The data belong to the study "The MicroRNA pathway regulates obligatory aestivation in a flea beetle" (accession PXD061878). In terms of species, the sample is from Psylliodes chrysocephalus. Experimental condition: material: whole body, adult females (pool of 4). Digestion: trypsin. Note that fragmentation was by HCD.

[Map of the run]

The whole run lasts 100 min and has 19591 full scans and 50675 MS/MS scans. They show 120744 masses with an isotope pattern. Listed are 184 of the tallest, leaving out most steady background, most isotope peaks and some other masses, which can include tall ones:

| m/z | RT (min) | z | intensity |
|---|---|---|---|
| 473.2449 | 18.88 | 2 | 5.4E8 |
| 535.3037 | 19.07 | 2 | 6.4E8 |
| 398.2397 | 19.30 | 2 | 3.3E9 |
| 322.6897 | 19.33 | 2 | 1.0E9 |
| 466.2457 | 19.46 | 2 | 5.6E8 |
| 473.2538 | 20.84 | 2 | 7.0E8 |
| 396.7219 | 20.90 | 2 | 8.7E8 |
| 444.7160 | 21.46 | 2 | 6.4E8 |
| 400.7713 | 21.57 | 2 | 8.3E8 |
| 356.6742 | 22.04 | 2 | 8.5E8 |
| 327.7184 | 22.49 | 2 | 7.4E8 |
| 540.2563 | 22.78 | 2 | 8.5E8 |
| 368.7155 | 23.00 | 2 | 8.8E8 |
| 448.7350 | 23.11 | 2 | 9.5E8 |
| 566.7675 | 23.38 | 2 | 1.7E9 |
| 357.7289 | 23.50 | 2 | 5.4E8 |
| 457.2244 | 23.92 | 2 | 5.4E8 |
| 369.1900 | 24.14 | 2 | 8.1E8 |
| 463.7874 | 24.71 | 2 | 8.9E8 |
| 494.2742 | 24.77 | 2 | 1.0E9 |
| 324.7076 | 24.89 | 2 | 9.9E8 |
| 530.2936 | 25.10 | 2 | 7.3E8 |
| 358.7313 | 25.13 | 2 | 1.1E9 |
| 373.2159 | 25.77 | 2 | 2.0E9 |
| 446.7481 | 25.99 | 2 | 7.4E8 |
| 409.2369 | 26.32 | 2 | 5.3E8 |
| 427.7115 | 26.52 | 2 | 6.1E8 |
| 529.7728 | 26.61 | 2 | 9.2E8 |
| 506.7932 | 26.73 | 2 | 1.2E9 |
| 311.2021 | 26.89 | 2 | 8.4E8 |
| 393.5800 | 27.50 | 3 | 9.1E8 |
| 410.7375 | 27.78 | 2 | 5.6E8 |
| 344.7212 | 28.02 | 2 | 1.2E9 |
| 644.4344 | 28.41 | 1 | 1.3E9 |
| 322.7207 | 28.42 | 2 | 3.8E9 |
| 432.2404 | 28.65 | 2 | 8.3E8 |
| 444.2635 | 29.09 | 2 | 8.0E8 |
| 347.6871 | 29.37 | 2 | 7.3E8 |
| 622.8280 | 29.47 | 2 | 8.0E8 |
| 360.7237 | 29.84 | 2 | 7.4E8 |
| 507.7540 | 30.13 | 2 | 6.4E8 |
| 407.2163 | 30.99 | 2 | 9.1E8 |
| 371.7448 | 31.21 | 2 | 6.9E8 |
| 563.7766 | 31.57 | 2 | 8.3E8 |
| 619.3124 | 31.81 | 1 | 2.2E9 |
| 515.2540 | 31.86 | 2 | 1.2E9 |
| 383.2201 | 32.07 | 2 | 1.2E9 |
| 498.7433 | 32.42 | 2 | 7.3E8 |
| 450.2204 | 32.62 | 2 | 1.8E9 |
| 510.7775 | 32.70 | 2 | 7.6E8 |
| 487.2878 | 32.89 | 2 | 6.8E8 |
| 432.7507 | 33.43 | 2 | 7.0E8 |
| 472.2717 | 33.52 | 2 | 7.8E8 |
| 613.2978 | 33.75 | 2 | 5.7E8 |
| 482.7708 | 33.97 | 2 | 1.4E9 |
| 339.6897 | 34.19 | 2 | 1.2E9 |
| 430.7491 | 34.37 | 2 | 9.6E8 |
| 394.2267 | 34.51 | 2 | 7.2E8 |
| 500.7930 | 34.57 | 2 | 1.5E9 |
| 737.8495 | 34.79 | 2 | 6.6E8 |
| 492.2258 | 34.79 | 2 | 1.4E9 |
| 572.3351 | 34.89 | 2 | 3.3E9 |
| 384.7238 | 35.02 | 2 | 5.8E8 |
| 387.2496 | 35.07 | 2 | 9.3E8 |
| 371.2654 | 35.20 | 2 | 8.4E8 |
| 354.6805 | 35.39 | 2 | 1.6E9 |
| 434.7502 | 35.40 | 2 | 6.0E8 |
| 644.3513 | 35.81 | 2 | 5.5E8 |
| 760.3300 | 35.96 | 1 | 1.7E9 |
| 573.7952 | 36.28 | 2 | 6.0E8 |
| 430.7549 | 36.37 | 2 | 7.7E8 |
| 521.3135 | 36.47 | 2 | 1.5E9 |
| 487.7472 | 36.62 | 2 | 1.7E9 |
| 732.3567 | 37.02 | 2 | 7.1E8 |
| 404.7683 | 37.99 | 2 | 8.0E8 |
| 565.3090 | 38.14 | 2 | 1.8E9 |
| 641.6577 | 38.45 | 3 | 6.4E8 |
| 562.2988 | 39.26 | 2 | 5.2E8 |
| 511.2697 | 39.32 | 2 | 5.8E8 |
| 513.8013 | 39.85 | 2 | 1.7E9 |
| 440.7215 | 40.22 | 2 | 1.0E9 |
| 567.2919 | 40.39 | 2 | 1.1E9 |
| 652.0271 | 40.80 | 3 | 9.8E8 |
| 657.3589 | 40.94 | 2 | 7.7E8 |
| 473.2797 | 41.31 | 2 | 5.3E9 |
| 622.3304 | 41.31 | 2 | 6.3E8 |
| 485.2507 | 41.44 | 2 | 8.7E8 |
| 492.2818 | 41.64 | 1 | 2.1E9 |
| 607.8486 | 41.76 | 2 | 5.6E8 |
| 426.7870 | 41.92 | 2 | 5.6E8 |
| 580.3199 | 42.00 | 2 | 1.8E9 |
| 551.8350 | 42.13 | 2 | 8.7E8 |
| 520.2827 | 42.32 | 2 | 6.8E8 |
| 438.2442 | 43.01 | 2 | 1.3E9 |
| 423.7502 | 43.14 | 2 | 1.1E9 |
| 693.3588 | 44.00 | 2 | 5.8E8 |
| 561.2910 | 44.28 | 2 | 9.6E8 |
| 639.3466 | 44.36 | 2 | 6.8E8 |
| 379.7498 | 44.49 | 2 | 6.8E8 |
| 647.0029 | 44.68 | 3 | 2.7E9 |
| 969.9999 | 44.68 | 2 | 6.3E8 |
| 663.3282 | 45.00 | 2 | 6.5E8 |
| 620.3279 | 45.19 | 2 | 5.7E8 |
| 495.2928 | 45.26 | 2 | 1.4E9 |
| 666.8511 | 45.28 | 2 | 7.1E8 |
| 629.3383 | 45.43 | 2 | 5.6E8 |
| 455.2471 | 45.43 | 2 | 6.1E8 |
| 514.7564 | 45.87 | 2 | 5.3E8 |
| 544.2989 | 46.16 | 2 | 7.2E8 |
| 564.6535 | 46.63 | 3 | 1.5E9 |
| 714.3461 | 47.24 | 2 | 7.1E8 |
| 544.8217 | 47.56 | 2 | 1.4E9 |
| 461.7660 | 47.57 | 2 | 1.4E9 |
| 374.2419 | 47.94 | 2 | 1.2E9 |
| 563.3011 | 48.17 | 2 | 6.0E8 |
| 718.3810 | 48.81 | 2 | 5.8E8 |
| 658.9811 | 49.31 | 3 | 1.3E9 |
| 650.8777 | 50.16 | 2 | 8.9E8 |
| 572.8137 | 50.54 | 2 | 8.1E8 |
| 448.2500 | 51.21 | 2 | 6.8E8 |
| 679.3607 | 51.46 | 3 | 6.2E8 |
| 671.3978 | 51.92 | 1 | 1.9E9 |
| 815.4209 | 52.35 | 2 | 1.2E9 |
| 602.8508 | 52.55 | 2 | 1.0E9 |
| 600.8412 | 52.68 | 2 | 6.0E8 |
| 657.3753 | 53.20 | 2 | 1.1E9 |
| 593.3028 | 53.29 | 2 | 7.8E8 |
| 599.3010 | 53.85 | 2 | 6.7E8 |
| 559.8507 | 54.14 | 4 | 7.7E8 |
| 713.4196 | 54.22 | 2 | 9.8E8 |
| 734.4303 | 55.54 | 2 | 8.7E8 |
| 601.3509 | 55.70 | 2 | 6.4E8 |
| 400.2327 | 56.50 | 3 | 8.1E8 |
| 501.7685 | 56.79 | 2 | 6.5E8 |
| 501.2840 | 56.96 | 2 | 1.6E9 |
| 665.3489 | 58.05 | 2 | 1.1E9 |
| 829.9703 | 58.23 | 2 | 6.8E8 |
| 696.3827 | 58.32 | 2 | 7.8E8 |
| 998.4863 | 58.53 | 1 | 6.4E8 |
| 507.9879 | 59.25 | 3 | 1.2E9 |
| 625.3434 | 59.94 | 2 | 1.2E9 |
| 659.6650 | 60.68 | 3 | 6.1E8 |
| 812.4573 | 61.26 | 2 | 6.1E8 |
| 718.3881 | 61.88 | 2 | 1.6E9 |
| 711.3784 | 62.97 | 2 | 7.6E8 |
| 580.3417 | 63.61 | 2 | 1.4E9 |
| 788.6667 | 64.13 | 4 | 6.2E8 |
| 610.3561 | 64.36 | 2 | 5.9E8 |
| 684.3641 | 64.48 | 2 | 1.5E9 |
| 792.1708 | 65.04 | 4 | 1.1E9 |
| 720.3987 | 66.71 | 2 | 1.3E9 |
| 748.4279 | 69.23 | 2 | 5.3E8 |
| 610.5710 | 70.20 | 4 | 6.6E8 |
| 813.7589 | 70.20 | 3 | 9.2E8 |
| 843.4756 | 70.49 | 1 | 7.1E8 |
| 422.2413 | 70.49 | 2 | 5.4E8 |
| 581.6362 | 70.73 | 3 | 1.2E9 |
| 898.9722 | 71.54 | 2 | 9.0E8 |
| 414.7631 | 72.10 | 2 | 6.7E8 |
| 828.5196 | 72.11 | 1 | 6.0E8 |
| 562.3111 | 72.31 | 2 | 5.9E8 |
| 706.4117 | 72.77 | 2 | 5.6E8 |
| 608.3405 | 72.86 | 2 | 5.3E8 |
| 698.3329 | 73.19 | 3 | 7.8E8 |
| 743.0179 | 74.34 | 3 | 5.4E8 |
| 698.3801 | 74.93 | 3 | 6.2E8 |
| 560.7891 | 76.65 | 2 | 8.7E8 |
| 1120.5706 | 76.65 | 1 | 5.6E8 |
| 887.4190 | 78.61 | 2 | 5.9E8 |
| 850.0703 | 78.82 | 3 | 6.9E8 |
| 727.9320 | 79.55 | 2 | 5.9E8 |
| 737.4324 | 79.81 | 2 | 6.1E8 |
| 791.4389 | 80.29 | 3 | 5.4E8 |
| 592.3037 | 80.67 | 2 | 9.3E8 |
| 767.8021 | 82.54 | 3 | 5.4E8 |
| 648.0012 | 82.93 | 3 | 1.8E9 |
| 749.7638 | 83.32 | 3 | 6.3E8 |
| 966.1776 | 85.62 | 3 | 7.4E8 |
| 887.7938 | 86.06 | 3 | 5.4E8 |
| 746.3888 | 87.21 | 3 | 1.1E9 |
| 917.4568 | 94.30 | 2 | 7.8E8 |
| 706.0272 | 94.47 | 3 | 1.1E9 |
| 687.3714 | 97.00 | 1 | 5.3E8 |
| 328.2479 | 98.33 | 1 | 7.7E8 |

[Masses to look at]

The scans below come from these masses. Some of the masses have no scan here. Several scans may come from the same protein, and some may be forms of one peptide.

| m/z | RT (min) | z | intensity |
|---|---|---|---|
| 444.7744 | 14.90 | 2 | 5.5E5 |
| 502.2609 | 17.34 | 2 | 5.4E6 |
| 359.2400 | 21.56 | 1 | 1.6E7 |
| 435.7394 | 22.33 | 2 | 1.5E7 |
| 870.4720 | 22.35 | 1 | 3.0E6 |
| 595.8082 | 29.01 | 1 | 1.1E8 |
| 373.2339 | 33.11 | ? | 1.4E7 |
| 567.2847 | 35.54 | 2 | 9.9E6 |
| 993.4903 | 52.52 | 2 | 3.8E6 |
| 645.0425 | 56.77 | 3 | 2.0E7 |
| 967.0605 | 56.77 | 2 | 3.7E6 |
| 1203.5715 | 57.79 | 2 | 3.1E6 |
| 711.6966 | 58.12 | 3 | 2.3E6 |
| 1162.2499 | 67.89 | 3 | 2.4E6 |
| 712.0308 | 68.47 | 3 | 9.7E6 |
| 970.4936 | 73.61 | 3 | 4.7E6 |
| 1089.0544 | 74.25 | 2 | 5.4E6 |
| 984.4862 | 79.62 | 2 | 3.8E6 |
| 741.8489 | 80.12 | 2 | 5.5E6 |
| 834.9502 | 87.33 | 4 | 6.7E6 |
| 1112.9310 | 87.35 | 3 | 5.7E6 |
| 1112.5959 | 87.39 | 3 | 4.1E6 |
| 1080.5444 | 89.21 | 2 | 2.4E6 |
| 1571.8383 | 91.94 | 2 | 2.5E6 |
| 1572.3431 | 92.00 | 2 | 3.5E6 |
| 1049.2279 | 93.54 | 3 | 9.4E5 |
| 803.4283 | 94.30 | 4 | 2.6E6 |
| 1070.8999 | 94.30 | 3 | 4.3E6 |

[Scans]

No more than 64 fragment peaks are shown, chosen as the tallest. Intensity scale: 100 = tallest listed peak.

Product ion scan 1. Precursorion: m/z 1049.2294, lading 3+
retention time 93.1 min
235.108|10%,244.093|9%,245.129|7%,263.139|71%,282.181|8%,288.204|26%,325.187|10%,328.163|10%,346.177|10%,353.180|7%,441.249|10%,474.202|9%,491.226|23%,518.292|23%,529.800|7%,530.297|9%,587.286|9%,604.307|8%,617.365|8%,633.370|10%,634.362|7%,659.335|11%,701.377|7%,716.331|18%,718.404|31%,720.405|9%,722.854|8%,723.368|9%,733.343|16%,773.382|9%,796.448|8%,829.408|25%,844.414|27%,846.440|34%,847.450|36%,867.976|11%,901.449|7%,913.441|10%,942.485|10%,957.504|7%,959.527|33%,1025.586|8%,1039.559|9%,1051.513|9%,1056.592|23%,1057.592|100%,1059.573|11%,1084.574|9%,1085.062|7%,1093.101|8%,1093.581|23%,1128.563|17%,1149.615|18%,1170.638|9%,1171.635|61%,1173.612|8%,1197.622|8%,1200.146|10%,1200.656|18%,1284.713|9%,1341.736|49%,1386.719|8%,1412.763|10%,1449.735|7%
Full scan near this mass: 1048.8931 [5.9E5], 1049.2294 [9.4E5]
Candidate: AYANALEIIPFTLAENAGLNPIQ[Deamidated]TVTELR as its M+2 isotope
How sure: 0.90
Source protein: T-complex protein 1 subunit delta (PSYICH_LOCUS4729, A0A9P0GAJ2)
Peak assignments:
y9 1057.592
y10 1171.635
y12 1341.736
y7 847.450
b8 846.440
b9 959.527
y6 718.404
y2 288.204
b8-NH3 829.408
y4 518.292
b10 1056.592
b5 491.226
b7-NH3 716.331
y21²⁺ 1149.615
b7 733.343
b2 235.108
b9-NH3 942.485
int(LNP) 325.187
y13 1412.763
int(PFT) 346.177
int(PFT-H2O) 328.163
b6-NH3 587.286
int(PFTLA) 530.297
int(EN) 244.093
y20-NH3²⁺ 1084.574
y11 1284.713
b5-NH3 474.202
b10-NH3 1039.559
b6 604.307
y5 617.365
y6-NH3 701.377
int(PF) 245.129

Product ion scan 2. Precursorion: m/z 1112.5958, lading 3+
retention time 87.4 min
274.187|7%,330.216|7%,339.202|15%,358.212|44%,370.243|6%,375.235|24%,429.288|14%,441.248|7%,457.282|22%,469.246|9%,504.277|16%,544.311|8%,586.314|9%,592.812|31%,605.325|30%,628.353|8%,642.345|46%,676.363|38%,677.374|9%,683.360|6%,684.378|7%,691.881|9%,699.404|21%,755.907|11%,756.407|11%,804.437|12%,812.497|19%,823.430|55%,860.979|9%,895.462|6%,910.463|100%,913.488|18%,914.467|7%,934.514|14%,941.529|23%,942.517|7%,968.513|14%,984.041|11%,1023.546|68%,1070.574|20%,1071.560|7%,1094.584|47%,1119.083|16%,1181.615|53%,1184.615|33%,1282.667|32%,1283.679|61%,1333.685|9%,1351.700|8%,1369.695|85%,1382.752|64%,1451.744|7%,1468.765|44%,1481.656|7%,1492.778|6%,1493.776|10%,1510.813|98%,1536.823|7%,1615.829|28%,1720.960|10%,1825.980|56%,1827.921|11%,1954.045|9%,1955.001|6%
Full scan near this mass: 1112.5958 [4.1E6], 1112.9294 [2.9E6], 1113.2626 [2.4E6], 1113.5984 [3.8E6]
Candidate: KGAITDILEENVVQPLFVSTSALSFATETVR
How sure: 0.99
Source protein: T-complex protein 1 subunit delta (PSYICH_LOCUS4729, A0A9P0GAJ2)
Peak assignments:
y8 910.463
b14 1510.813
y13 1369.695
y9 1023.546
b13 1382.752
b12 1283.679
y17 1825.980
y7 823.430
y11 1181.615
y10 1094.584
b12²⁺ 642.345
y14 1468.765
y3-NH3 358.212
y6 676.363
b11 1184.615
y12 1282.667
b11²⁺ 592.812
y5 605.325
y15 1615.829
y3 375.235
b9 941.529
int(PLFV) 457.282
b7 699.404
b10 1070.574
y17²⁺ 913.488
y4 504.277
int(QPL) 339.202
b17²⁺ 934.514
y18-H2O²⁺ 968.513
b15²⁺ 804.437
b14²⁺ iso1 756.407
b18²⁺ 984.041
b14²⁺ 755.907
b16 1720.960
b14-NH3 1493.776
b13²⁺ 691.881
y18 1954.045
b6 586.314
b16²⁺ 860.979
int(PLFVS) 544.311
y2 274.187
y14-NH3 1451.744
int(NVVQ) 441.248
b13-NH3²⁺ 683.360
b4 370.243

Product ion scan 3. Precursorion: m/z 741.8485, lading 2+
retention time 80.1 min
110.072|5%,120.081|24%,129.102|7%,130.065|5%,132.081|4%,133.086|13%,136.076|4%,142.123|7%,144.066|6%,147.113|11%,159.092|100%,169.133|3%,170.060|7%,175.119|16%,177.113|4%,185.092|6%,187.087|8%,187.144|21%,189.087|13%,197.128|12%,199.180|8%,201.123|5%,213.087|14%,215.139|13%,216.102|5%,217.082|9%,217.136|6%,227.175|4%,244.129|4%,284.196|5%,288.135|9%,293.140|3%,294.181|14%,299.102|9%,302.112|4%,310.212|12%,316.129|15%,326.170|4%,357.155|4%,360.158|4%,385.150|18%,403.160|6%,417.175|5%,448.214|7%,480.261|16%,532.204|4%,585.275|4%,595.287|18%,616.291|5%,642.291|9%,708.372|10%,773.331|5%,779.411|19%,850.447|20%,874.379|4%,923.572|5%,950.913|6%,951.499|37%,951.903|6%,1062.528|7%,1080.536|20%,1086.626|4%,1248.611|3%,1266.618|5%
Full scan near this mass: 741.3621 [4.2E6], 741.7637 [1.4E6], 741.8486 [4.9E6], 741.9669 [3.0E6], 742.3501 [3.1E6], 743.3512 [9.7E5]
Candidate: DTWETAAIDWFK
How sure: 0.99
Source protein: beta-glucosidase (PSYICH_LOCUS11115, A0A9P0CY18)
Peak assignments:
immonium W 159.092
y8 951.499
immonium F 120.081
y7 850.447
y9 1080.536
y6 779.411
y4 595.287
b3-H2O 385.150
y3 480.261
int(WE) 316.129
y2 294.181
a2 189.087
y1 147.113
y5 708.372
int(TW) 288.135
b2 217.082
y9-H2O 1062.528
y1-H2O 129.102
b3 403.160
y10 1266.618
int(TWE) 417.175
int(DW) 302.112
b4 532.204
int(TAA) 244.129
y10-H2O 1248.611

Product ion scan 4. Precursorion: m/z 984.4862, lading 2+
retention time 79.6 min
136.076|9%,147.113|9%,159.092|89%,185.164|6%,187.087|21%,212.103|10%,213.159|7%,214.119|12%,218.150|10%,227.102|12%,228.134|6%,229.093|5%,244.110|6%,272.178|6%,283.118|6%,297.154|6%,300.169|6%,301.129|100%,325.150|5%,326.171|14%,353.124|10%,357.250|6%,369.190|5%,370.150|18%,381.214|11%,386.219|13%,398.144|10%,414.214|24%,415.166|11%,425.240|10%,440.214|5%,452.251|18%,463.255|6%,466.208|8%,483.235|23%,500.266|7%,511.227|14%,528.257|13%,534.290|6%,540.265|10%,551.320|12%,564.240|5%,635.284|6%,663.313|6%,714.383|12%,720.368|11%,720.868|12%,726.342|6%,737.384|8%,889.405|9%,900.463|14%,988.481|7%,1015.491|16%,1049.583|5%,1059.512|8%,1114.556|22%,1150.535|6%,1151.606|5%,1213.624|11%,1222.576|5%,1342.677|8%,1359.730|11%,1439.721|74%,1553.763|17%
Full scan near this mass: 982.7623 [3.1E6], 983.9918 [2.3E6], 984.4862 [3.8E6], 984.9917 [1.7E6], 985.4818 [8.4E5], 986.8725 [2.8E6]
Candidate: GGWLNPEVVDWYVAYAK as its M+1 isotope
How sure: 0.99
Source protein: beta-glucosidase (PSYICH_LOCUS11115, A0A9P0CY18)
Peak assignments:
b3 301.129
immonium W 159.092
y12 1439.721
b4 414.214
y9 1114.556
y4 452.251
y13 1553.763
y8 1015.491
y7 900.463
b5-NH3 511.227
int(PEV) 326.171
b5 528.257
a4 386.219
y6 714.383
int(PE) 227.102
y12²⁺ iso1 720.868
y5 551.320
y10 1213.624
y3 381.214
y12²⁺ 720.368
y2 218.150
int(PEVVD) 540.265
int(PEVV) 425.240
int(NP) 212.103
immonium Y 136.076
y1 147.113
y11 1342.677
a5 500.266
int(PEVVDW) 726.342
y5-NH3 534.290
int(LN) 228.134
b3-H2O 283.118
int(GW) 244.110
int(WL-CO) 272.178
int(WL) 300.169
int(NPEV) 440.214

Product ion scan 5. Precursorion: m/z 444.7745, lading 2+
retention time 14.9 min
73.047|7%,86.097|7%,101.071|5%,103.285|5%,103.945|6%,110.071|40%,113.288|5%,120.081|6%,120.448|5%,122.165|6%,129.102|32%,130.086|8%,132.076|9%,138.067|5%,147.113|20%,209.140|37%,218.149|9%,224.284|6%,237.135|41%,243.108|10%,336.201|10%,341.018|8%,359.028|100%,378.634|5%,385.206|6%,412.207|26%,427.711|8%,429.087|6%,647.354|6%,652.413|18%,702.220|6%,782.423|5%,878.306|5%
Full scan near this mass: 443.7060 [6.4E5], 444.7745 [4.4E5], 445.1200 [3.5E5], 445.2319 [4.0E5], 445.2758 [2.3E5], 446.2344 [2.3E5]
Candidate: HVLLAHAK
How sure: 0.85
Source protein: beta-glucosidase (PSYICH_LOCUS11115, A0A9P0CY18)
Peak assignments:
b2 237.135
immonium H 110.071
a2 209.140
y1-H2O 129.102
y1 147.113
y6 652.413
b6²⁺ 336.201
y2 218.149
y1-NH3 130.086
immonium L/I 86.097

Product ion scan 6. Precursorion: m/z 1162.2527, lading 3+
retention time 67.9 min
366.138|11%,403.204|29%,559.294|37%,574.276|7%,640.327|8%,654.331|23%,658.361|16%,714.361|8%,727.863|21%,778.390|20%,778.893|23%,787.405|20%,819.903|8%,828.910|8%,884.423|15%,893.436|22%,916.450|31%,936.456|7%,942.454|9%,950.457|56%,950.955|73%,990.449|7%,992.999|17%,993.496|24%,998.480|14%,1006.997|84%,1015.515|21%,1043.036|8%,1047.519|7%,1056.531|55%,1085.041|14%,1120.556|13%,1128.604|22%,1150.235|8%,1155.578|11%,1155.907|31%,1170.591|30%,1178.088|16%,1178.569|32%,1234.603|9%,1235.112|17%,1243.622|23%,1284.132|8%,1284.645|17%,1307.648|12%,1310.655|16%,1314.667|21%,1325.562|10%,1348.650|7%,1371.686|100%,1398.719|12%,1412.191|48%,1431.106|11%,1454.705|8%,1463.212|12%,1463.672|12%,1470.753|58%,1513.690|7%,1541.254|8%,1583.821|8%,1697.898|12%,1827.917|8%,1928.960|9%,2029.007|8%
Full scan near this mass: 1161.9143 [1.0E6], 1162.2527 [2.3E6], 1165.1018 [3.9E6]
Candidate: SLGC[Carbamidomethyl]RPIASLDHFTTENLVGADLVEEVGVGGNR as its M+2 isotope
How sure: 0.99
Source protein: T-complex protein 1 subunit delta (PSYICH_LOCUS4729, A0A9P0GAJ2)
Peak assignments:
y14 1371.686
b18²⁺ 1006.997
b17²⁺ iso1 950.955
y15 1470.753
b17²⁺ 950.457
b19²⁺ 1056.531
y6 559.294
y9 916.450
prec-NH3³⁺ 1155.907
b11 1170.591
y4 403.204
y12 1243.622
b14²⁺ iso1 778.893
b12²⁺ 654.331
y11 1128.604
b16²⁺ 893.436
y10 1015.515
b13²⁺ 727.863
y13 1314.667
b14²⁺ 778.390
y8 787.405
b23²⁺ iso1 1235.112
b24²⁺ iso1 1284.645
b22²⁺ 1178.088
y7 658.361
b16-H2O²⁺ 884.423
b20²⁺ 1085.041
y10-NH3 998.480
b21²⁺ 1120.556
y17 1697.898
b12 1307.648
prec-H2O³⁺ 1155.578
b23²⁺ 1234.603
b15²⁺ 828.910
y20 2029.007
y16 1583.821
b13 1454.705
b15-H2O²⁺ 819.903
b24²⁺ 1284.132
b19-H2O²⁺ 1047.519
b5 574.276
b25²⁺ 1348.650

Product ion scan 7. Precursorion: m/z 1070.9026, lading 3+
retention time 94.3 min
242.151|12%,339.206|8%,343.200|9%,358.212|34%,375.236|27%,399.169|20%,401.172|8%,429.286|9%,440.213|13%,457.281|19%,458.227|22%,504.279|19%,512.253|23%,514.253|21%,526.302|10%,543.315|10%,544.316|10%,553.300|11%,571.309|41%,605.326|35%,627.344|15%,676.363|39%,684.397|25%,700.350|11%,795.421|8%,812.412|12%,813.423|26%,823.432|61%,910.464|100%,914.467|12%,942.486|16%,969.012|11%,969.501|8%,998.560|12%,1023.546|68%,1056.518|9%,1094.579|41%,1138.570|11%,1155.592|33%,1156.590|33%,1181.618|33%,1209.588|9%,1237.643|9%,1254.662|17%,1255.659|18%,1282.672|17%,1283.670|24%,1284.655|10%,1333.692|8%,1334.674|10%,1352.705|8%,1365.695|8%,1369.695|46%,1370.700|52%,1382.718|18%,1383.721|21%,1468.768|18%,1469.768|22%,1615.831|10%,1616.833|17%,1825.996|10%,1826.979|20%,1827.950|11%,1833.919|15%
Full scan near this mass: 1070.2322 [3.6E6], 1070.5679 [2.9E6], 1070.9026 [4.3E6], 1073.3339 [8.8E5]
Candidate: GAITDILEENVVQPLFVSTSALSFATETVR as its M+3 isotope
How sure: 0.99
Source protein: T-complex protein 1 subunit delta (PSYICH_LOCUS4729, A0A9P0GAJ2)
Peak assignments:
y8 910.464
y9 1023.546
y7 823.432
y13 iso1 1370.700
y13 1369.695
y10 1094.579
b6 571.309
y6 676.363
y5 605.326
y3-NH3 358.212
b11 iso1 1156.590
b11 1155.592
y11 1181.618
y3 375.236
b7 684.397
y12 iso1 1283.670
b5 458.227
y14 iso1 1469.768
b13 iso1 1383.721
int(PLFV) 457.281
y4 504.279
b13 1382.718
y14 1468.768
b12 iso1 1255.659
b12 1254.662
y12 1282.672
y15 iso1 1616.833
b9 942.486
b5-H2O 440.213
b3 242.151
b6-H2O 553.300
y18-NH3²⁺ 969.012
b11-NH3 1138.570
y17 1825.996
int(PLFVS) 544.316
a6 543.315
y15 1615.831
b10 1056.518
b4 343.200
b12-NH3 1237.643
b13-NH3 1365.695
int(QPL) 339.206
b8-H2O 795.421

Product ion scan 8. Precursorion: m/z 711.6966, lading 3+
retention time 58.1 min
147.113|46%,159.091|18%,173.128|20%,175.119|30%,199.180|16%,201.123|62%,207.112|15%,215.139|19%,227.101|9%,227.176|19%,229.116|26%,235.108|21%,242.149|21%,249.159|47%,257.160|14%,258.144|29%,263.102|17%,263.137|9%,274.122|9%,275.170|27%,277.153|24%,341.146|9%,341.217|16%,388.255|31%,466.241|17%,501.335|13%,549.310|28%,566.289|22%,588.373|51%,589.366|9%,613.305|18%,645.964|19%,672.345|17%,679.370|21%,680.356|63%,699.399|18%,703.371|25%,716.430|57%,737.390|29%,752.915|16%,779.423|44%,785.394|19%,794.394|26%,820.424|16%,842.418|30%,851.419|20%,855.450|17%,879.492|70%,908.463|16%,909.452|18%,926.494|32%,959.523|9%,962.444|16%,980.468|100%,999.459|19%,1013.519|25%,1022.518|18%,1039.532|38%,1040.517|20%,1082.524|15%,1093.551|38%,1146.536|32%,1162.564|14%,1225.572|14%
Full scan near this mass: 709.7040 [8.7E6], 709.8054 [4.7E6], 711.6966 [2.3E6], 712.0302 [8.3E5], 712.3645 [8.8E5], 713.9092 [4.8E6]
Candidate: VSLHELDGELC[Carbamidomethyl]YQSLLQK as its M+1 isotope
How sure: 0.99
Source protein: RING finger protein 17 (PSYICH_LOCUS13284, A0A9P0D9P1)
Peak assignments:
b9 980.468
y7 879.492
y6 716.430
y5 588.373
y1 147.113
y8 1039.532
b10 1093.551
y3 388.255
y2-NH3 258.144
y2 275.170
b7 794.394
b5 566.289
b6 679.370
b8 851.419
y6-NH3 699.399
b9-H2O 962.444
y2-H2O 257.160
y4 501.335

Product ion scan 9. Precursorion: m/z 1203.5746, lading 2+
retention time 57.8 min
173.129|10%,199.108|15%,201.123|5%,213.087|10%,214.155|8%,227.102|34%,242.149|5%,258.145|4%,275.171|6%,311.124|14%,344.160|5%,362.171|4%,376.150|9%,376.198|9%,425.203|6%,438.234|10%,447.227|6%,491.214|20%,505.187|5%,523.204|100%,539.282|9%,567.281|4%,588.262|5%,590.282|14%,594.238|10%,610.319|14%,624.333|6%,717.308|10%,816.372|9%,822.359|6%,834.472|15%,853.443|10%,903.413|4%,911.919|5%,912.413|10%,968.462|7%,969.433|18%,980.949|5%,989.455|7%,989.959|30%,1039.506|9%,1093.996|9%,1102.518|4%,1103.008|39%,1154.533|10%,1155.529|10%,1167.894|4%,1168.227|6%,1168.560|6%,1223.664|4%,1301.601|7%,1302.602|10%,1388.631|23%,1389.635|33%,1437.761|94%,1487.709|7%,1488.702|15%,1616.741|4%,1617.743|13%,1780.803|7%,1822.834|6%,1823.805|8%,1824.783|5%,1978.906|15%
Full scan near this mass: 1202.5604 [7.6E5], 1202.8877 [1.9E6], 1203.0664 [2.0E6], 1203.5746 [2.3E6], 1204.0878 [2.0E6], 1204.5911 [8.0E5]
Candidate: SIPEPTYEVSFDADSGVATYQK as its M+2 isotope
How sure: 0.90
Source protein: beta-glucosidase (PSYICH_LOCUS11115, A0A9P0CY18)
Peak assignments:
y13 iso1 1389.635
y18²⁺ iso1 989.959
y13 1388.631
y14 iso1 1488.702
y5 610.319
y15 iso1 1617.743
y11 iso1 1155.529
y3 438.234
y12 iso1 1302.602
y8 853.443
y11 1154.533
a2 173.129
y4 539.282
y20-NH3²⁺ 1093.996
y10 1039.506
y14 1487.709
y12 1301.601
y18²⁺ 989.455
y9 968.462
y2 275.171
y18-NH3²⁺ 980.949
b2 201.123
y15 1616.741
y2-NH3 258.145

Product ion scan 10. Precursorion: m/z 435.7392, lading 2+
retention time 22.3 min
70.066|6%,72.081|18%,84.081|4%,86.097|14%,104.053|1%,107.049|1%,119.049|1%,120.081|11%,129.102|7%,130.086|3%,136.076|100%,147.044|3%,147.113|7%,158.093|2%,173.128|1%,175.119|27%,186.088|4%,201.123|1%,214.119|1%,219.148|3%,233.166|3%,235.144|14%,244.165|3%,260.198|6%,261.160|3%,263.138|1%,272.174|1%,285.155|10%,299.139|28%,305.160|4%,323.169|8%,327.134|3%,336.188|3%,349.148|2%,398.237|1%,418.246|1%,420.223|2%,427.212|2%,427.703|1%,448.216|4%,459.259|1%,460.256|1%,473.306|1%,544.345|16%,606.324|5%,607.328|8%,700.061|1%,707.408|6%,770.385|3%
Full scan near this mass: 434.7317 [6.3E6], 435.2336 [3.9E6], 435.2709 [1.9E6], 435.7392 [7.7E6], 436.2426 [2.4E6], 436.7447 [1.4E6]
Candidate: YYANVIK
How sure: 0.99
Source protein: beta-glucosidase (PSYICH_LOCUS11115, A0A9P0CY18)
Peak assignments:
immonium Y 136.076
a2 299.139
immonium V 72.081
y5 544.345
immonium L/I 86.097
int(ANV) 285.155
y1-H2O 129.102
y1 147.113
y6 707.408
y2 260.198
int(AN) 186.088
immonium K-NH3 84.081
int(YANV) 448.216
y1-NH3 130.086
b2 327.134
int(AN-CO) 158.093
int(YAN) 349.148
y4 473.306
int(NV) 214.119
int(ANVI) 398.237

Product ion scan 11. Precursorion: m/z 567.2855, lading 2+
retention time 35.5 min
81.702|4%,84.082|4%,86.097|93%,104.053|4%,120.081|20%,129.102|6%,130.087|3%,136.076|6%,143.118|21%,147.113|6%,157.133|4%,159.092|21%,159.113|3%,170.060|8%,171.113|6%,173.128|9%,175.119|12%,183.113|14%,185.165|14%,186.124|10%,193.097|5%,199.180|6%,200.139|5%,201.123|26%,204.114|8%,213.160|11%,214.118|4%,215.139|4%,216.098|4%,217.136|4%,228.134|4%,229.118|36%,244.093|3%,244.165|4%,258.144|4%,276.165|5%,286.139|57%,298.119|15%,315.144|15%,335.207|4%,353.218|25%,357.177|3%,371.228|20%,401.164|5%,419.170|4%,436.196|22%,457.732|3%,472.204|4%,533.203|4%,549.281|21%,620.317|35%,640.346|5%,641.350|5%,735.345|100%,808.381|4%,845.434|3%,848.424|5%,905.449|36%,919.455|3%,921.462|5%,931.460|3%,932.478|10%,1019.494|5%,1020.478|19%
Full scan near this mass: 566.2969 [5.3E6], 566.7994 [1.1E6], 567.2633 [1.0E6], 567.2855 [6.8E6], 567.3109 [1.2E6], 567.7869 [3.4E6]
Candidate: LDGIDAIC[Carbamidomethyl]TR
How sure: 0.99
Source protein: T-complex protein 1 subunit delta (PSYICH_LOCUS4729, A0A9P0GAJ2)
Peak assignments:
y6 735.345
immonium L/I 86.097
b3 286.139
b2 229.118
y8 905.449
y5 620.317
a2 201.123
y3 436.196
int(GI-CO) 143.118
y4 549.281
y9 1020.478
y1 175.119
int(GI) 171.113
y2 276.165
y7 848.424
int(DGID) 401.164
y3-NH3 419.170
a3 258.144
int(GIDA) 357.177

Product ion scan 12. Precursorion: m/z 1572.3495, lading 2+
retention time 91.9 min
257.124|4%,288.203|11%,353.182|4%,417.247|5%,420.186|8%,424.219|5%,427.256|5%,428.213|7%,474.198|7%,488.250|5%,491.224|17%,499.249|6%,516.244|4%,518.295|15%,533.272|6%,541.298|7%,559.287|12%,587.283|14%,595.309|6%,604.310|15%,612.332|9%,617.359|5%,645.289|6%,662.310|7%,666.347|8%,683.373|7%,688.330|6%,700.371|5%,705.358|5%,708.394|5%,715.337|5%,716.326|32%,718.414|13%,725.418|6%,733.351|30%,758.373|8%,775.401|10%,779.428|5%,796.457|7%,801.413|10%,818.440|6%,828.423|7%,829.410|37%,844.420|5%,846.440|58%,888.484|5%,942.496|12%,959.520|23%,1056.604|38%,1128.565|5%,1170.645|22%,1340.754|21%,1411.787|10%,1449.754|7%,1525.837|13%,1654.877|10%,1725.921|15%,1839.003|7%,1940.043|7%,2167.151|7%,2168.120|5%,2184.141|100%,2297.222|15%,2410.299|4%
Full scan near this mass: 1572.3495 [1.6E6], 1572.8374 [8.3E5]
Candidate: AYANALEIIPFTLAENAGLNPIQTVTELR as its M+1 isotope
How sure: 0.99
Source protein: T-complex protein 1 subunit delta (PSYICH_LOCUS4729, A0A9P0GAJ2)
Peak assignments:
b21 2184.141
b8 846.440
y9 1056.604
b8-NH3 829.410
b7-NH3 716.326
b7 733.351
b9 959.520
y10 1170.645
y12 1340.754
b5 491.224
b6 604.310
y16 1725.921
b22 2297.222
y4 518.295
b6-NH3 587.283
y14 1525.837
y6 718.414
b9-NH3 942.496
y2 288.203
y15 1654.877
y13 1411.787
b4 420.186
y17 1839.003
b8-H2O 828.423
y20-NH3 2167.151
b5-NH3 474.198
int(NALE) 428.213
y18 1940.043
a8 818.440
int(ALEI) 427.256
b7-H2O 715.337
y5 617.359
y3 417.247
a7 705.358
y22 2410.299
int(ANA) 257.124

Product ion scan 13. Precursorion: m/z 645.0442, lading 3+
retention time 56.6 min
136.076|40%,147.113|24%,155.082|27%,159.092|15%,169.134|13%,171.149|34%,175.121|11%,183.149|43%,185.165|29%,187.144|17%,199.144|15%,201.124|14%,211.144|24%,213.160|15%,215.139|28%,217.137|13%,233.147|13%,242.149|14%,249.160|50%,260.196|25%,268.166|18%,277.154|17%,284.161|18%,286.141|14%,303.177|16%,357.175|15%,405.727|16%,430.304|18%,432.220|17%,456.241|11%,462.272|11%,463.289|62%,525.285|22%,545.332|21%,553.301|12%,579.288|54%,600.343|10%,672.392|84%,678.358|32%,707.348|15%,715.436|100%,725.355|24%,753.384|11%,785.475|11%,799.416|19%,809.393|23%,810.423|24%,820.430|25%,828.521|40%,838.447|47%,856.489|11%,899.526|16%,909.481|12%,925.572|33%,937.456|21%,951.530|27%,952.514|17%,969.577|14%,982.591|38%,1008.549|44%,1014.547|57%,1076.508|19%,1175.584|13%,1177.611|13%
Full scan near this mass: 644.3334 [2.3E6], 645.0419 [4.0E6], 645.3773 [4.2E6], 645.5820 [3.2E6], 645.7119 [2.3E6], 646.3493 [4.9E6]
Candidate: VVSQHSSLLGPLAVDAVLK
How sure: 0.99
Source protein: T-complex protein 1 subunit delta (PSYICH_LOCUS4729, A0A9P0GAJ2)
Peak assignments:
y7 715.436
y9²⁺ 463.289
b8 838.447
b10 1008.549
y8 828.521
y10 982.591
a2 171.149
y9 925.572
b9 951.530
b8-H2O 820.430
y2 260.196
b7 725.355
y1 147.113
y5 545.332
y4 430.304
b3-H2O 268.166
int(AVDA) 357.175
b7-H2O 707.348
b2 199.144
int(AVD) 286.141
b11²⁺ 553.301

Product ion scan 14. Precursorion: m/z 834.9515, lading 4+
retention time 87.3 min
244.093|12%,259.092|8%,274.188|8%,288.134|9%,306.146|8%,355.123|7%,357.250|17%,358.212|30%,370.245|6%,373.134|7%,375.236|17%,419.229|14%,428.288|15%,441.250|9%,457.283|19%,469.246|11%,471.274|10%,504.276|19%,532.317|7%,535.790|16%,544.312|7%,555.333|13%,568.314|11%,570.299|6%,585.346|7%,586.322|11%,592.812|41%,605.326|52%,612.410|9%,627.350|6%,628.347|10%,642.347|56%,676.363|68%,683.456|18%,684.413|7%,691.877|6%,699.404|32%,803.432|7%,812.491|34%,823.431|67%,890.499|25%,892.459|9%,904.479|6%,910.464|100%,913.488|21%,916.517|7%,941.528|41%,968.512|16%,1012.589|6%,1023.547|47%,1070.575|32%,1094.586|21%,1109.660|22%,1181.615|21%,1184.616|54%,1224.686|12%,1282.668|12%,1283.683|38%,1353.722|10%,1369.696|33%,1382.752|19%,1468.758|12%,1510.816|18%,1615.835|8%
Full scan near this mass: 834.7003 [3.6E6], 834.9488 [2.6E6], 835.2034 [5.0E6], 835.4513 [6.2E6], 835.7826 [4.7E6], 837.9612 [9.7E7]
Candidate: KGAITDILEENVVQPLFVSTSALSFATETVR as its M+1 isotope
How sure: 0.99
Source protein: T-complex protein 1 subunit delta (PSYICH_LOCUS4729, A0A9P0GAJ2)
Peak assignments:
y8 910.464
y6 676.363
y7 823.431
b12²⁺ 642.347
b11 1184.616
y5 605.326
y9 1023.547
b11²⁺ 592.812
b9 941.528
b12 1283.683
b8 812.491
y13 1369.696
b10 1070.575
b7 699.404
y3-NH3 358.212
y17²⁺ 913.488
y10 1094.586
y11 1181.615
b13 1382.752
y4 504.276
int(PLFV) 457.283
b14 1510.816
y3 375.236
y18-H2O²⁺ 968.512
b10²⁺ 535.790
int(ALSF) 419.229
y14 1468.758
y12 1282.668
int(EN) 244.093
b6 586.322
b6-H2O 568.314
b9²⁺ 471.274
int(SFA-H2O) 288.134
y8-H2O 892.459
int(SFA) 306.146
y2 274.188
y15 1615.835
int(EE) 259.092
int(PLFVS) 544.312
int(EEN) 373.134
int(EEN-H2O) 355.123
b4 370.245
y17-H2O²⁺ 904.479
b13²⁺ 691.877

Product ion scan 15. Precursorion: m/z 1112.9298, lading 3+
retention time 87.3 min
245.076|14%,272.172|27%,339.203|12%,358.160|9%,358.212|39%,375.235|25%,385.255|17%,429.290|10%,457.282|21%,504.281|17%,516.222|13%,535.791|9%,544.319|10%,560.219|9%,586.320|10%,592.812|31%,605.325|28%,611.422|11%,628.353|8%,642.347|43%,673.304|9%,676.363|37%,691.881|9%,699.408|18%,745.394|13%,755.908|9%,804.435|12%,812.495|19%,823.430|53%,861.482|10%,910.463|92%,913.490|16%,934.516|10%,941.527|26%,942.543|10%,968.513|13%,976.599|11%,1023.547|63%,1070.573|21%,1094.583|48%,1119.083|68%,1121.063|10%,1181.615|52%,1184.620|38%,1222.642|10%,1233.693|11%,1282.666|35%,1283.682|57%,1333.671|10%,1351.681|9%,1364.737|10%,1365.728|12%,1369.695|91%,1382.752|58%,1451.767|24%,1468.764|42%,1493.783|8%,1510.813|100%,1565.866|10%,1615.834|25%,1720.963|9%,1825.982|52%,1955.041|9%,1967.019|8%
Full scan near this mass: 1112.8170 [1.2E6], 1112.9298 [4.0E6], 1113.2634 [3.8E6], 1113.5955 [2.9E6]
Candidate: KGAITDILEENVVQPLFVSTSALSFATETVR as its M+1 isotope
How sure: 0.99
Source protein: T-complex protein 1 subunit delta (PSYICH_LOCUS4729, A0A9P0GAJ2)
Peak assignments:
b14 1510.813
y8 910.463
y13 1369.695
y9 1023.547
b13 1382.752
b12 1283.682
y7 823.430
y11 1181.615
y17 1825.982
y10 1094.583
b12²⁺ 642.347
y14 1468.764
y3-NH3 358.212
b11 1184.620
y6 676.363
y12 1282.666
b11²⁺ 592.812
y5 605.325
b9 941.527
y15 1615.834
y3 375.235
int(PLFV) 457.282
b10 1070.573
b8 812.495
b7 699.408
y4 504.281
y17²⁺ 913.490
y18-H2O²⁺ 968.513
b15²⁺ 804.435
int(QPL) 339.203
b13-NH3 1365.728
b6 586.320
b17²⁺ 934.516
b13-H2O 1364.737
y13-H2O 1351.681
b10²⁺ 535.791
b14²⁺ 755.908
b13²⁺ 691.881
b16 1720.963
b14-NH3 1493.783

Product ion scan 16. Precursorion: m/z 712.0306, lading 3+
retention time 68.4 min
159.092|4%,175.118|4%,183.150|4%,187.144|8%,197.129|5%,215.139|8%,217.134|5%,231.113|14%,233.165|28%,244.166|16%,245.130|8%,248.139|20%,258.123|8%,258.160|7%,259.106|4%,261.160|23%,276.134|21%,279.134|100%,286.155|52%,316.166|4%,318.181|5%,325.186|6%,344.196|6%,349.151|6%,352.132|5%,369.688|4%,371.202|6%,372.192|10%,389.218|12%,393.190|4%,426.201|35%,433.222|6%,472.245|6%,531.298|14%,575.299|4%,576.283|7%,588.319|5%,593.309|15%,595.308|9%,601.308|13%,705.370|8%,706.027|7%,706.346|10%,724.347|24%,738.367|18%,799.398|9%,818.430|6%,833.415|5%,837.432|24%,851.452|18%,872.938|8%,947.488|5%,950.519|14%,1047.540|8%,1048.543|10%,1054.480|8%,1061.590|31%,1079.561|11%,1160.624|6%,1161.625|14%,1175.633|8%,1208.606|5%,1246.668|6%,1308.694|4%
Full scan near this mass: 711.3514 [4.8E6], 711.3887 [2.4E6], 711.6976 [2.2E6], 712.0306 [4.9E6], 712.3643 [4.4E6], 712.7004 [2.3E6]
Candidate: QFIFGMYANPIIHGNWPK as its M+1 isotope
How sure: 0.99
Source protein: beta-glucosidase (PSYICH_LOCUS11115, A0A9P0CY18)
Peak assignments:
y9 1061.590
int(FI-CO) 233.165
b6 724.347
int(FI) 261.160
b2 276.134
a2 248.139
y6 738.367
y7 851.452
y2 244.166
b5 593.309
y9²⁺ 531.298
y5 601.308
b3 389.218
b3-NH3 372.192
y14²⁺ 799.398
b2-H2O 258.123
y10 1175.633
y12²⁺ 705.370
b9-H2O 1054.480
y15²⁺ 872.938
b5-NH3 576.283
prec-NH3³⁺ 706.027
int(NPI) 325.186
y11 1246.668
int(YAN) 349.151
y10²⁺ 588.319
int(GMY) 352.132
int(IFG) 318.181
y6²⁺ 369.688
b2-NH3 259.106
b5-H2O 575.299
immonium W 159.092

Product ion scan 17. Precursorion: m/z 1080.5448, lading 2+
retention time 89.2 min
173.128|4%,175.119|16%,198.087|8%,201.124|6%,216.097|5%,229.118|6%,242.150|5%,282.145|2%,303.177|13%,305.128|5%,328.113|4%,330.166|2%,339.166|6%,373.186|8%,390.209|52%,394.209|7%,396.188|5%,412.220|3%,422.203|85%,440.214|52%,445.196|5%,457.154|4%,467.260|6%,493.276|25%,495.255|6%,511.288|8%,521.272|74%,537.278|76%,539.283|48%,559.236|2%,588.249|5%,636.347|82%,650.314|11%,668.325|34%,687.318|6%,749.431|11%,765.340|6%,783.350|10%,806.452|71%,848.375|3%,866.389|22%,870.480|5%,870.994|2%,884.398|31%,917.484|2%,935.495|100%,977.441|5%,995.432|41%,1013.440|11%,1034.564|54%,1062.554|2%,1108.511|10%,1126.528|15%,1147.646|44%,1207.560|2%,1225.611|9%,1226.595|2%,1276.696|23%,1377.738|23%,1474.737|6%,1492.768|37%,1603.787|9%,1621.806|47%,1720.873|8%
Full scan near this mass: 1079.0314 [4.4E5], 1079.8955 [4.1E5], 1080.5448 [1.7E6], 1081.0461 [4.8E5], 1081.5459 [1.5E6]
Candidate: [Gln->pyro-Glu]-QLGGTVEDTELVEGIVFSQR
How sure: 0.99
Source protein: T-complex protein 1 subunit delta (PSYICH_LOCUS4729, A0A9P0GAJ2)
Peak assignments:
y8 935.495
b5-H2O 422.203
y5 636.347
y4 537.278
b6-H2O 521.272
y7 806.452
y9 1034.564
y3 390.209
b5 440.214
b6 539.283
y14 1621.806
y10 1147.646
b10-H2O 995.432
y13 1492.768
b7 668.325
b9 884.398
y11 1276.696
y12 1377.738
b9-H2O 866.389
y1 175.119
b11 1126.528
y2 303.177
b10 1013.440
y6 749.431
b7-H2O 650.314
b8 783.350
b11-H2O 1108.511
y14-H2O 1603.787
a6 511.288
y15 1720.873
y3-NH3 373.186
int(SQ-H2O) 198.087
int(VE) 229.118
int(TV) 201.124
b4 339.166
b8-H2O 765.340
int(TVED) 445.196
int(SQ) 216.097
int(TV-CO) 173.128
a5 412.220
y8-H2O 917.484
int(TVE) 330.166
b3 282.145

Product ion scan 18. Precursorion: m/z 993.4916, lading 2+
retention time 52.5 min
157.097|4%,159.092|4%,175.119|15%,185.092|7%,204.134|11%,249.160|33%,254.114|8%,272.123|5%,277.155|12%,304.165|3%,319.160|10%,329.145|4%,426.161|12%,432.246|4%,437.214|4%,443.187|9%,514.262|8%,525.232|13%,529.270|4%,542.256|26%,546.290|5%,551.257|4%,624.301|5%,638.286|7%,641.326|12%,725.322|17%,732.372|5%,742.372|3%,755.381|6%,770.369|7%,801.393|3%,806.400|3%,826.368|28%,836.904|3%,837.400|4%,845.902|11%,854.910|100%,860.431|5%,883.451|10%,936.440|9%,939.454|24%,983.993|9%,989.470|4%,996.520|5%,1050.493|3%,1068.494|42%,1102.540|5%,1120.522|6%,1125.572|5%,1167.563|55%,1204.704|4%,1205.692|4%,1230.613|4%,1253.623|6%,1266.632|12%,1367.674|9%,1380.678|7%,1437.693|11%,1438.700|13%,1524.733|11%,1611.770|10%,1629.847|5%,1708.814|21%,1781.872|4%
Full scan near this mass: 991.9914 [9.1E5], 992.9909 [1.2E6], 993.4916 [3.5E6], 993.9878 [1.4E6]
Candidate: FGVATAAHQIEGAWNLDGK as its M+1 isotope
How sure: 0.90
Source protein: beta-glucosidase (PSYICH_LOCUS11115, A0A9P0CY18)
Peak assignments:
y13 1438.700
y2 204.134
y3 319.160
b9 883.451
prec-H2O²⁺ 983.993
y12 1367.674
b8 755.381
b13 1253.623
b10 996.520
y6 732.372
y10 1102.540
b11 1125.572
y8 860.431
y5 546.290
y4 432.246
y9 989.470
y11 1230.613
b17 1781.872
immonium W 159.092
b6-H2O 529.270
b3 304.165

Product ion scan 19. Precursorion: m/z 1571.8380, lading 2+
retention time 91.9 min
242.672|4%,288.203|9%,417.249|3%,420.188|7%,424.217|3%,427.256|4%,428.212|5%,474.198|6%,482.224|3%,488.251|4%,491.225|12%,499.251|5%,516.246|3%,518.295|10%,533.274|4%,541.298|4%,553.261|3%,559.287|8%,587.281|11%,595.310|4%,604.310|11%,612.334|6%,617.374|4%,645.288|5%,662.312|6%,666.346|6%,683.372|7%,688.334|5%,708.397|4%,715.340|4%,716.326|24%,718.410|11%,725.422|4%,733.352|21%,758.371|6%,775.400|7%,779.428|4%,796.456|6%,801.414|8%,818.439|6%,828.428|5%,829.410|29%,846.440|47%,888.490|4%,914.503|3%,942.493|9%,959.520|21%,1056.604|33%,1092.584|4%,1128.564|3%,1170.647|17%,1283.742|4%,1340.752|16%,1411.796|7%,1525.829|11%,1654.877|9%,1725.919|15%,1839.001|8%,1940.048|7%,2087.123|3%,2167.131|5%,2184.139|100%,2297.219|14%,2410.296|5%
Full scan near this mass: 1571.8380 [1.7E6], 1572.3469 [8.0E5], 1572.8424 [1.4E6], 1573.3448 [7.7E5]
Candidate: AYANALEIIPFTLAENAGLNPIQTVTELR
How sure: 0.99
Source protein: T-complex protein 1 subunit delta (PSYICH_LOCUS4729, A0A9P0GAJ2)
Peak assignments:
b21 2184.139
b8 846.440
y9 1056.604
b8-NH3 829.410
b7-NH3 716.326
b7 733.352
b9 959.520
y10 1170.647
y12 1340.752
y16 1725.919
b22 2297.219
b5 491.225
b6 604.310
y14 1525.829
b6-NH3 587.281
y6 718.410
y4 518.295
y2 288.203
y15 1654.877
b9-NH3 942.493
y17 1839.001
b4 420.188
y13 1411.796
y18 1940.048
a8 818.439
b5-NH3 474.198
b8-H2O 828.428
int(NALE) 428.212
b7-H2O 715.340
int(ALEI) 427.256
y20²⁺ 1092.584
y11 1283.742
y3 417.249
y19 2087.123

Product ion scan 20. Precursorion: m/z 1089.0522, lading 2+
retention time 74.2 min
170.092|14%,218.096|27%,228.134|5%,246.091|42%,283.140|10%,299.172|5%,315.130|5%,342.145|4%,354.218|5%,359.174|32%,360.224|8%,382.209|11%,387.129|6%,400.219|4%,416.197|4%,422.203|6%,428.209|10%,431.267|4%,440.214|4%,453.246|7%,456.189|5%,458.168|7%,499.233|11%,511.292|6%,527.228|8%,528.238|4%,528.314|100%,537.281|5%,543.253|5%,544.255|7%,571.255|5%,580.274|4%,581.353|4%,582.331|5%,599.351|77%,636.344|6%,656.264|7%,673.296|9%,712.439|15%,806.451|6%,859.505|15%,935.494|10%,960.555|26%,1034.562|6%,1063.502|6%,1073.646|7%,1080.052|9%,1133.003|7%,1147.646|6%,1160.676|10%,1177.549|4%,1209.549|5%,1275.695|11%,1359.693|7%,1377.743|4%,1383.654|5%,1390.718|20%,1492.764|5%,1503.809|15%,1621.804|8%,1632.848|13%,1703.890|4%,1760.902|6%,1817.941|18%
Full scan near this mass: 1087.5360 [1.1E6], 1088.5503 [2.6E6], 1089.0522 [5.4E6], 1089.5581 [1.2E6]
Candidate: NMLGGAELDDSITFIAPANVK as its M+1 isotope
How sure: 0.90
Source protein: Cathepsin L (PSYICH_LOCUS10168, A0A9P0D0D5)
Peak assignments:
y5 528.314
y6 599.351
b2 246.091
b3 359.174
a2 218.096
y9 960.555
y13 1390.718
y18 1817.941
y7 712.439
y8 859.505
y14 1503.809
y15 1632.848
int(PANV) 382.209
y12 1275.695
int(PAN) 283.140
y11 1160.676
b7 673.296
prec-NH3²⁺ 1080.052
y3 360.224
b6-NH3 527.228
b7-NH3 656.264
y10 1073.646
b6 544.255
y17 1760.902
y5-NH3 511.292
int(GGAE) 315.130
int(LGG) 228.134
int(LGGA) 299.172
b5-NH3 456.189
y6-NH3 582.331
b4 416.197
y4 431.267
y16 1703.890
b3-NH3 342.145

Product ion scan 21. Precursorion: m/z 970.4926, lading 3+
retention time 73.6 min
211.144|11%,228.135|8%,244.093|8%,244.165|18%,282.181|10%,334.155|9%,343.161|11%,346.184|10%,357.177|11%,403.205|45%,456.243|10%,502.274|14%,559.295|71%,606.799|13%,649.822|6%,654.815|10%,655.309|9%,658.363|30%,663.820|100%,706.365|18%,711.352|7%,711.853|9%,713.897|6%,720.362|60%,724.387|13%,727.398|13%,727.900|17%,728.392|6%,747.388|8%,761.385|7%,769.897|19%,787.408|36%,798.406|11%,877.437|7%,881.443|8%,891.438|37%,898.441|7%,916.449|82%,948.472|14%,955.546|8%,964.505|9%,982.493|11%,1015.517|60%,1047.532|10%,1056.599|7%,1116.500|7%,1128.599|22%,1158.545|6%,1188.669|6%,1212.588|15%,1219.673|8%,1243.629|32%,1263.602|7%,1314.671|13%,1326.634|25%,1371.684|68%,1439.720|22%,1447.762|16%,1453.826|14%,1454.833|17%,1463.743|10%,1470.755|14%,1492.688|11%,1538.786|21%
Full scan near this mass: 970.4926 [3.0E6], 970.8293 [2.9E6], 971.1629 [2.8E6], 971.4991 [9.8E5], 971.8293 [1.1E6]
Candidate: PIASLDHFTTENLVGADLVEEVGVGGNR
How sure: 0.99
Source protein: T-complex protein 1 subunit delta (PSYICH_LOCUS4729, A0A9P0GAJ2)
Peak assignments:
b12²⁺ 663.820
y9 916.449
y6 559.295
y14 1371.684
y10 1015.517
b13²⁺ 720.362
y4 403.205
b17²⁺ 891.438
y8 787.408
y12 1243.629
y7 658.363
b12 1326.634
b13 1439.720
y11 1128.599
b14 1538.786
b14²⁺ 769.897
b11 1212.588
y5 502.274
y15 1470.755
y13 1314.671
b11²⁺ 606.799
int(ENL) 357.177
b9 982.493
b2 211.144
b15²⁺ 798.406
int(VGAD) 343.161
b12-H2O²⁺ 654.815
int(ENLV) 456.243
b3 282.181
y3 346.184
b13-NH3²⁺ 711.853
b12-NH3²⁺ 655.309
int(NL) 228.135
int(EN) 244.093
y9-H2O 898.441
b13-H2O²⁺ 711.352
b14-NH3²⁺ 761.385

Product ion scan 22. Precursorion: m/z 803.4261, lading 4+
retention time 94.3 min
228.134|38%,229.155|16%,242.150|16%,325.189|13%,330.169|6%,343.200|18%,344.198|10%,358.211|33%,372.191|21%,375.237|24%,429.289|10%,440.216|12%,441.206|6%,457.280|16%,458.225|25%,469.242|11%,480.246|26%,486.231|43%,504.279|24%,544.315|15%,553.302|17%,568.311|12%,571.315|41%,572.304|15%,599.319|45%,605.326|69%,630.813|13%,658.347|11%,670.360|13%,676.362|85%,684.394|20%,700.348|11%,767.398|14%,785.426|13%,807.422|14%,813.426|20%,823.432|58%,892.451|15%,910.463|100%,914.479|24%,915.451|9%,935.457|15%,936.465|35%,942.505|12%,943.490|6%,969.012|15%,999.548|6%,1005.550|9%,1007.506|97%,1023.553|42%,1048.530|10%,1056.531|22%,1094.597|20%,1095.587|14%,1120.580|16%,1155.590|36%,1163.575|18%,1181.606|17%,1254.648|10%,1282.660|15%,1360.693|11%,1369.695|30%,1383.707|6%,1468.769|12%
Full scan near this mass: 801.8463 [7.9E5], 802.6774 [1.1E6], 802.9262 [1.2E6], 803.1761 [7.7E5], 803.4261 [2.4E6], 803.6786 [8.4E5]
Candidate: GAITDILEENVVQPLFVSTSALSFATETVR as its M+3 isotope
How sure: 0.90
Competing matches: GAITDILEENVVQ[Deamidated]PLFVSTSALSFATETVR as its M+2 isotope (0.10)
The 1 Da shift has two readings: isotope or deamidation.
Source protein: T-complex protein 1 subunit delta (PSYICH_LOCUS4729, A0A9P0GAJ2)
Peak assignments, taking the likeliest candidate:
y8 910.463
y6 676.362
y5 605.326
y7 823.432
y9 1023.553
b6 571.315
int(VQ) 228.134
b11 1155.590
y3-NH3 358.211
y13 1369.695
b5 458.225
y3 375.237
y4 504.279
b10 1056.531
b7 684.394
b8 813.426
y10 1094.597
b4 343.200
y11 1181.606
b6-H2O 553.302
int(PLFV) 457.280
b3 242.150
int(PLFVS) 544.315
y8-H2O 892.451
y18-NH3²⁺ 969.012
y12 1282.660
b4-H2O 325.189
b5-H2O 440.216
y14 1468.769
y6-H2O 658.347
b12 1254.648
y9-H2O 1005.550
y6-NH3²⁺ 330.169

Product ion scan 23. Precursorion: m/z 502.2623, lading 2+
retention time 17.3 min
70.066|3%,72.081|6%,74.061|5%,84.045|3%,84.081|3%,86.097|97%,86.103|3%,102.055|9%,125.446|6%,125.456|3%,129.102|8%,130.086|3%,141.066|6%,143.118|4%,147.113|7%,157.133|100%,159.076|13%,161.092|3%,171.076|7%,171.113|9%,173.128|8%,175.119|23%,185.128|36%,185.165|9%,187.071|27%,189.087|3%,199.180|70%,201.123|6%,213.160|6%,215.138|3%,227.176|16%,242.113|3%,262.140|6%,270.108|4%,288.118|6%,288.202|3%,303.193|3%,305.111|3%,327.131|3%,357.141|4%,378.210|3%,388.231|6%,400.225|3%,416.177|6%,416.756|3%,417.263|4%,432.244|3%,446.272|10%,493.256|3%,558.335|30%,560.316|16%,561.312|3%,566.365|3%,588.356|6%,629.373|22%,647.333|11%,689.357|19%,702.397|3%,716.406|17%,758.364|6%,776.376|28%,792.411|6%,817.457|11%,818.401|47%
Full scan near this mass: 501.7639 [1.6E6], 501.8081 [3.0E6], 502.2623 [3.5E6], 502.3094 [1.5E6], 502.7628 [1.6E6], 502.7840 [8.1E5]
Candidate: GETSAGINVR
How sure: 0.90
Source protein: T-complex protein 1 subunit delta (PSYICH_LOCUS4729, A0A9P0GAJ2)
Peak assignments:
immonium L/I 86.097
y5 558.335
b2 187.071
y1 175.119
y6 629.373
y7 716.406
a2 159.076
y8 817.457
immonium E 102.055
y3 388.231
b3 288.118
immonium V 72.081
immonium T 74.061
b3-H2O 270.108
b4-H2O 357.141
prec-H2O²⁺ 493.256
immonium E-H2O 84.045
y8-H2O²⁺ 400.225

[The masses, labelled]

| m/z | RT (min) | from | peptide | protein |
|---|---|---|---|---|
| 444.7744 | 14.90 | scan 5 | HVLLAHAK | beta-glucosidase (A0A9P0CY18) |
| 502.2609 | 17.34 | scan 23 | GETSAGINVR | T-complex protein 1 subunit delta (A0A9P0GAJ2) |
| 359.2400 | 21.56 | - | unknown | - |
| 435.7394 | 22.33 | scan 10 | YYANVIK | beta-glucosidase (A0A9P0CY18) |
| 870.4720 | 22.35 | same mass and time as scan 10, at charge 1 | YYANVIK | beta-glucosidase (A0A9P0CY18) |
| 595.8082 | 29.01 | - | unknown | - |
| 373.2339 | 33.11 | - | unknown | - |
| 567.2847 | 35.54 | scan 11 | LDGIDAIC[Carbamidomethyl]TR | T-complex protein 1 subunit delta (A0A9P0GAJ2) |
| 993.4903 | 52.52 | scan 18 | FGVATAAHQIEGAWNLDGK as its M+1 isotope | beta-glucosidase (A0A9P0CY18) |
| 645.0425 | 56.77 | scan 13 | VVSQHSSLLGPLAVDAVLK | T-complex protein 1 subunit delta (A0A9P0GAJ2) |
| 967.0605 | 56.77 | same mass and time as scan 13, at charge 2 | VVSQHSSLLGPLAVDAVLK | T-complex protein 1 subunit delta (A0A9P0GAJ2) |
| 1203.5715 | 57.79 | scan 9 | SIPEPTYEVSFDADSGVATYQK as its M+2 isotope | beta-glucosidase (A0A9P0CY18) |
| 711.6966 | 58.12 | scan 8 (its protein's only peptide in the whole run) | VSLHELDGELC[Carbamidomethyl]YQSLLQK as its M+1 isotope | RING finger protein 17 (A0A9P0D9P1) (rests on one peptide) |
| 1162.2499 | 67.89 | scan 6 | SLGC[Carbamidomethyl]RPIASLDHFTTENLVGADLVEEVGVGGNR as its M+2 isotope | T-complex protein 1 subunit delta (A0A9P0GAJ2) |
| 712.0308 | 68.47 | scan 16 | QFIFGMYANPIIHGNWPK as its M+1 isotope | beta-glucosidase (A0A9P0CY18) |
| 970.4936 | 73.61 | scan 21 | PIASLDHFTTENLVGADLVEEVGVGGNR | T-complex protein 1 subunit delta (A0A9P0GAJ2) |
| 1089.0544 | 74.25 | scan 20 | NMLGGAELDDSITFIAPANVK as its M+1 isotope | Cathepsin L (A0A9P0D0D5) |
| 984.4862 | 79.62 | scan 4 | GGWLNPEVVDWYVAYAK as its M+1 isotope | beta-glucosidase (A0A9P0CY18) |
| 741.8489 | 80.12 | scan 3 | DTWETAAIDWFK | beta-glucosidase (A0A9P0CY18) |
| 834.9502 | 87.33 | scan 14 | KGAITDILEENVVQPLFVSTSALSFATETVR as its M+1 isotope | T-complex protein 1 subunit delta (A0A9P0GAJ2) |
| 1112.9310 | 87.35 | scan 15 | KGAITDILEENVVQPLFVSTSALSFATETVR as its M+1 isotope | T-complex protein 1 subunit delta (A0A9P0GAJ2) |
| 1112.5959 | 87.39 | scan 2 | KGAITDILEENVVQPLFVSTSALSFATETVR | T-complex protein 1 subunit delta (A0A9P0GAJ2) |
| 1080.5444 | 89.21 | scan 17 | [Gln->pyro-Glu]-QLGGTVEDTELVEGIVFSQR | T-complex protein 1 subunit delta (A0A9P0GAJ2) |
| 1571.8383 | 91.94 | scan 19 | AYANALEIIPFTLAENAGLNPIQTVTELR | T-complex protein 1 subunit delta (A0A9P0GAJ2) |
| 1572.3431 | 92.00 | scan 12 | AYANALEIIPFTLAENAGLNPIQTVTELR as its M+1 isotope | T-complex protein 1 subunit delta (A0A9P0GAJ2) |
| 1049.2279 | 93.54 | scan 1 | AYANALEIIPFTLAENAGLNPIQ[Deamidated]TVTELR as its M+2 isotope | T-complex protein 1 subunit delta (A0A9P0GAJ2) |
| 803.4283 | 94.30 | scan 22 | GAITDILEENVVQPLFVSTSALSFATETVR as its M+3 isotope | T-complex protein 1 subunit delta (A0A9P0GAJ2) |
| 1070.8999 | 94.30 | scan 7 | GAITDILEENVVQPLFVSTSALSFATETVR as its M+3 isotope | T-complex protein 1 subunit delta (A0A9P0GAJ2) |

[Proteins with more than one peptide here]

- Scans 1, 2, 6, 7, 11, 12, 13, 14, 15, 17, 19, 21, 22 and 23: 9 peptides of T-complex protein 1 subunit delta (PSYICH_LOCUS4729, A0A9P0GAJ2). These scans cover residues 168-186, 206-225, 333-365, 436-474 and 480-520 of its 540 residues.
- Scans 3, 4, 5, 9, 10, 16 and 18: 7 peptides of beta-glucosidase (PSYICH_LOCUS11115, A0A9P0CY18). These scans cover residues 40-58, 162-178, 227-234, 278-295, 345-378 and 485-491 of its 500 residues.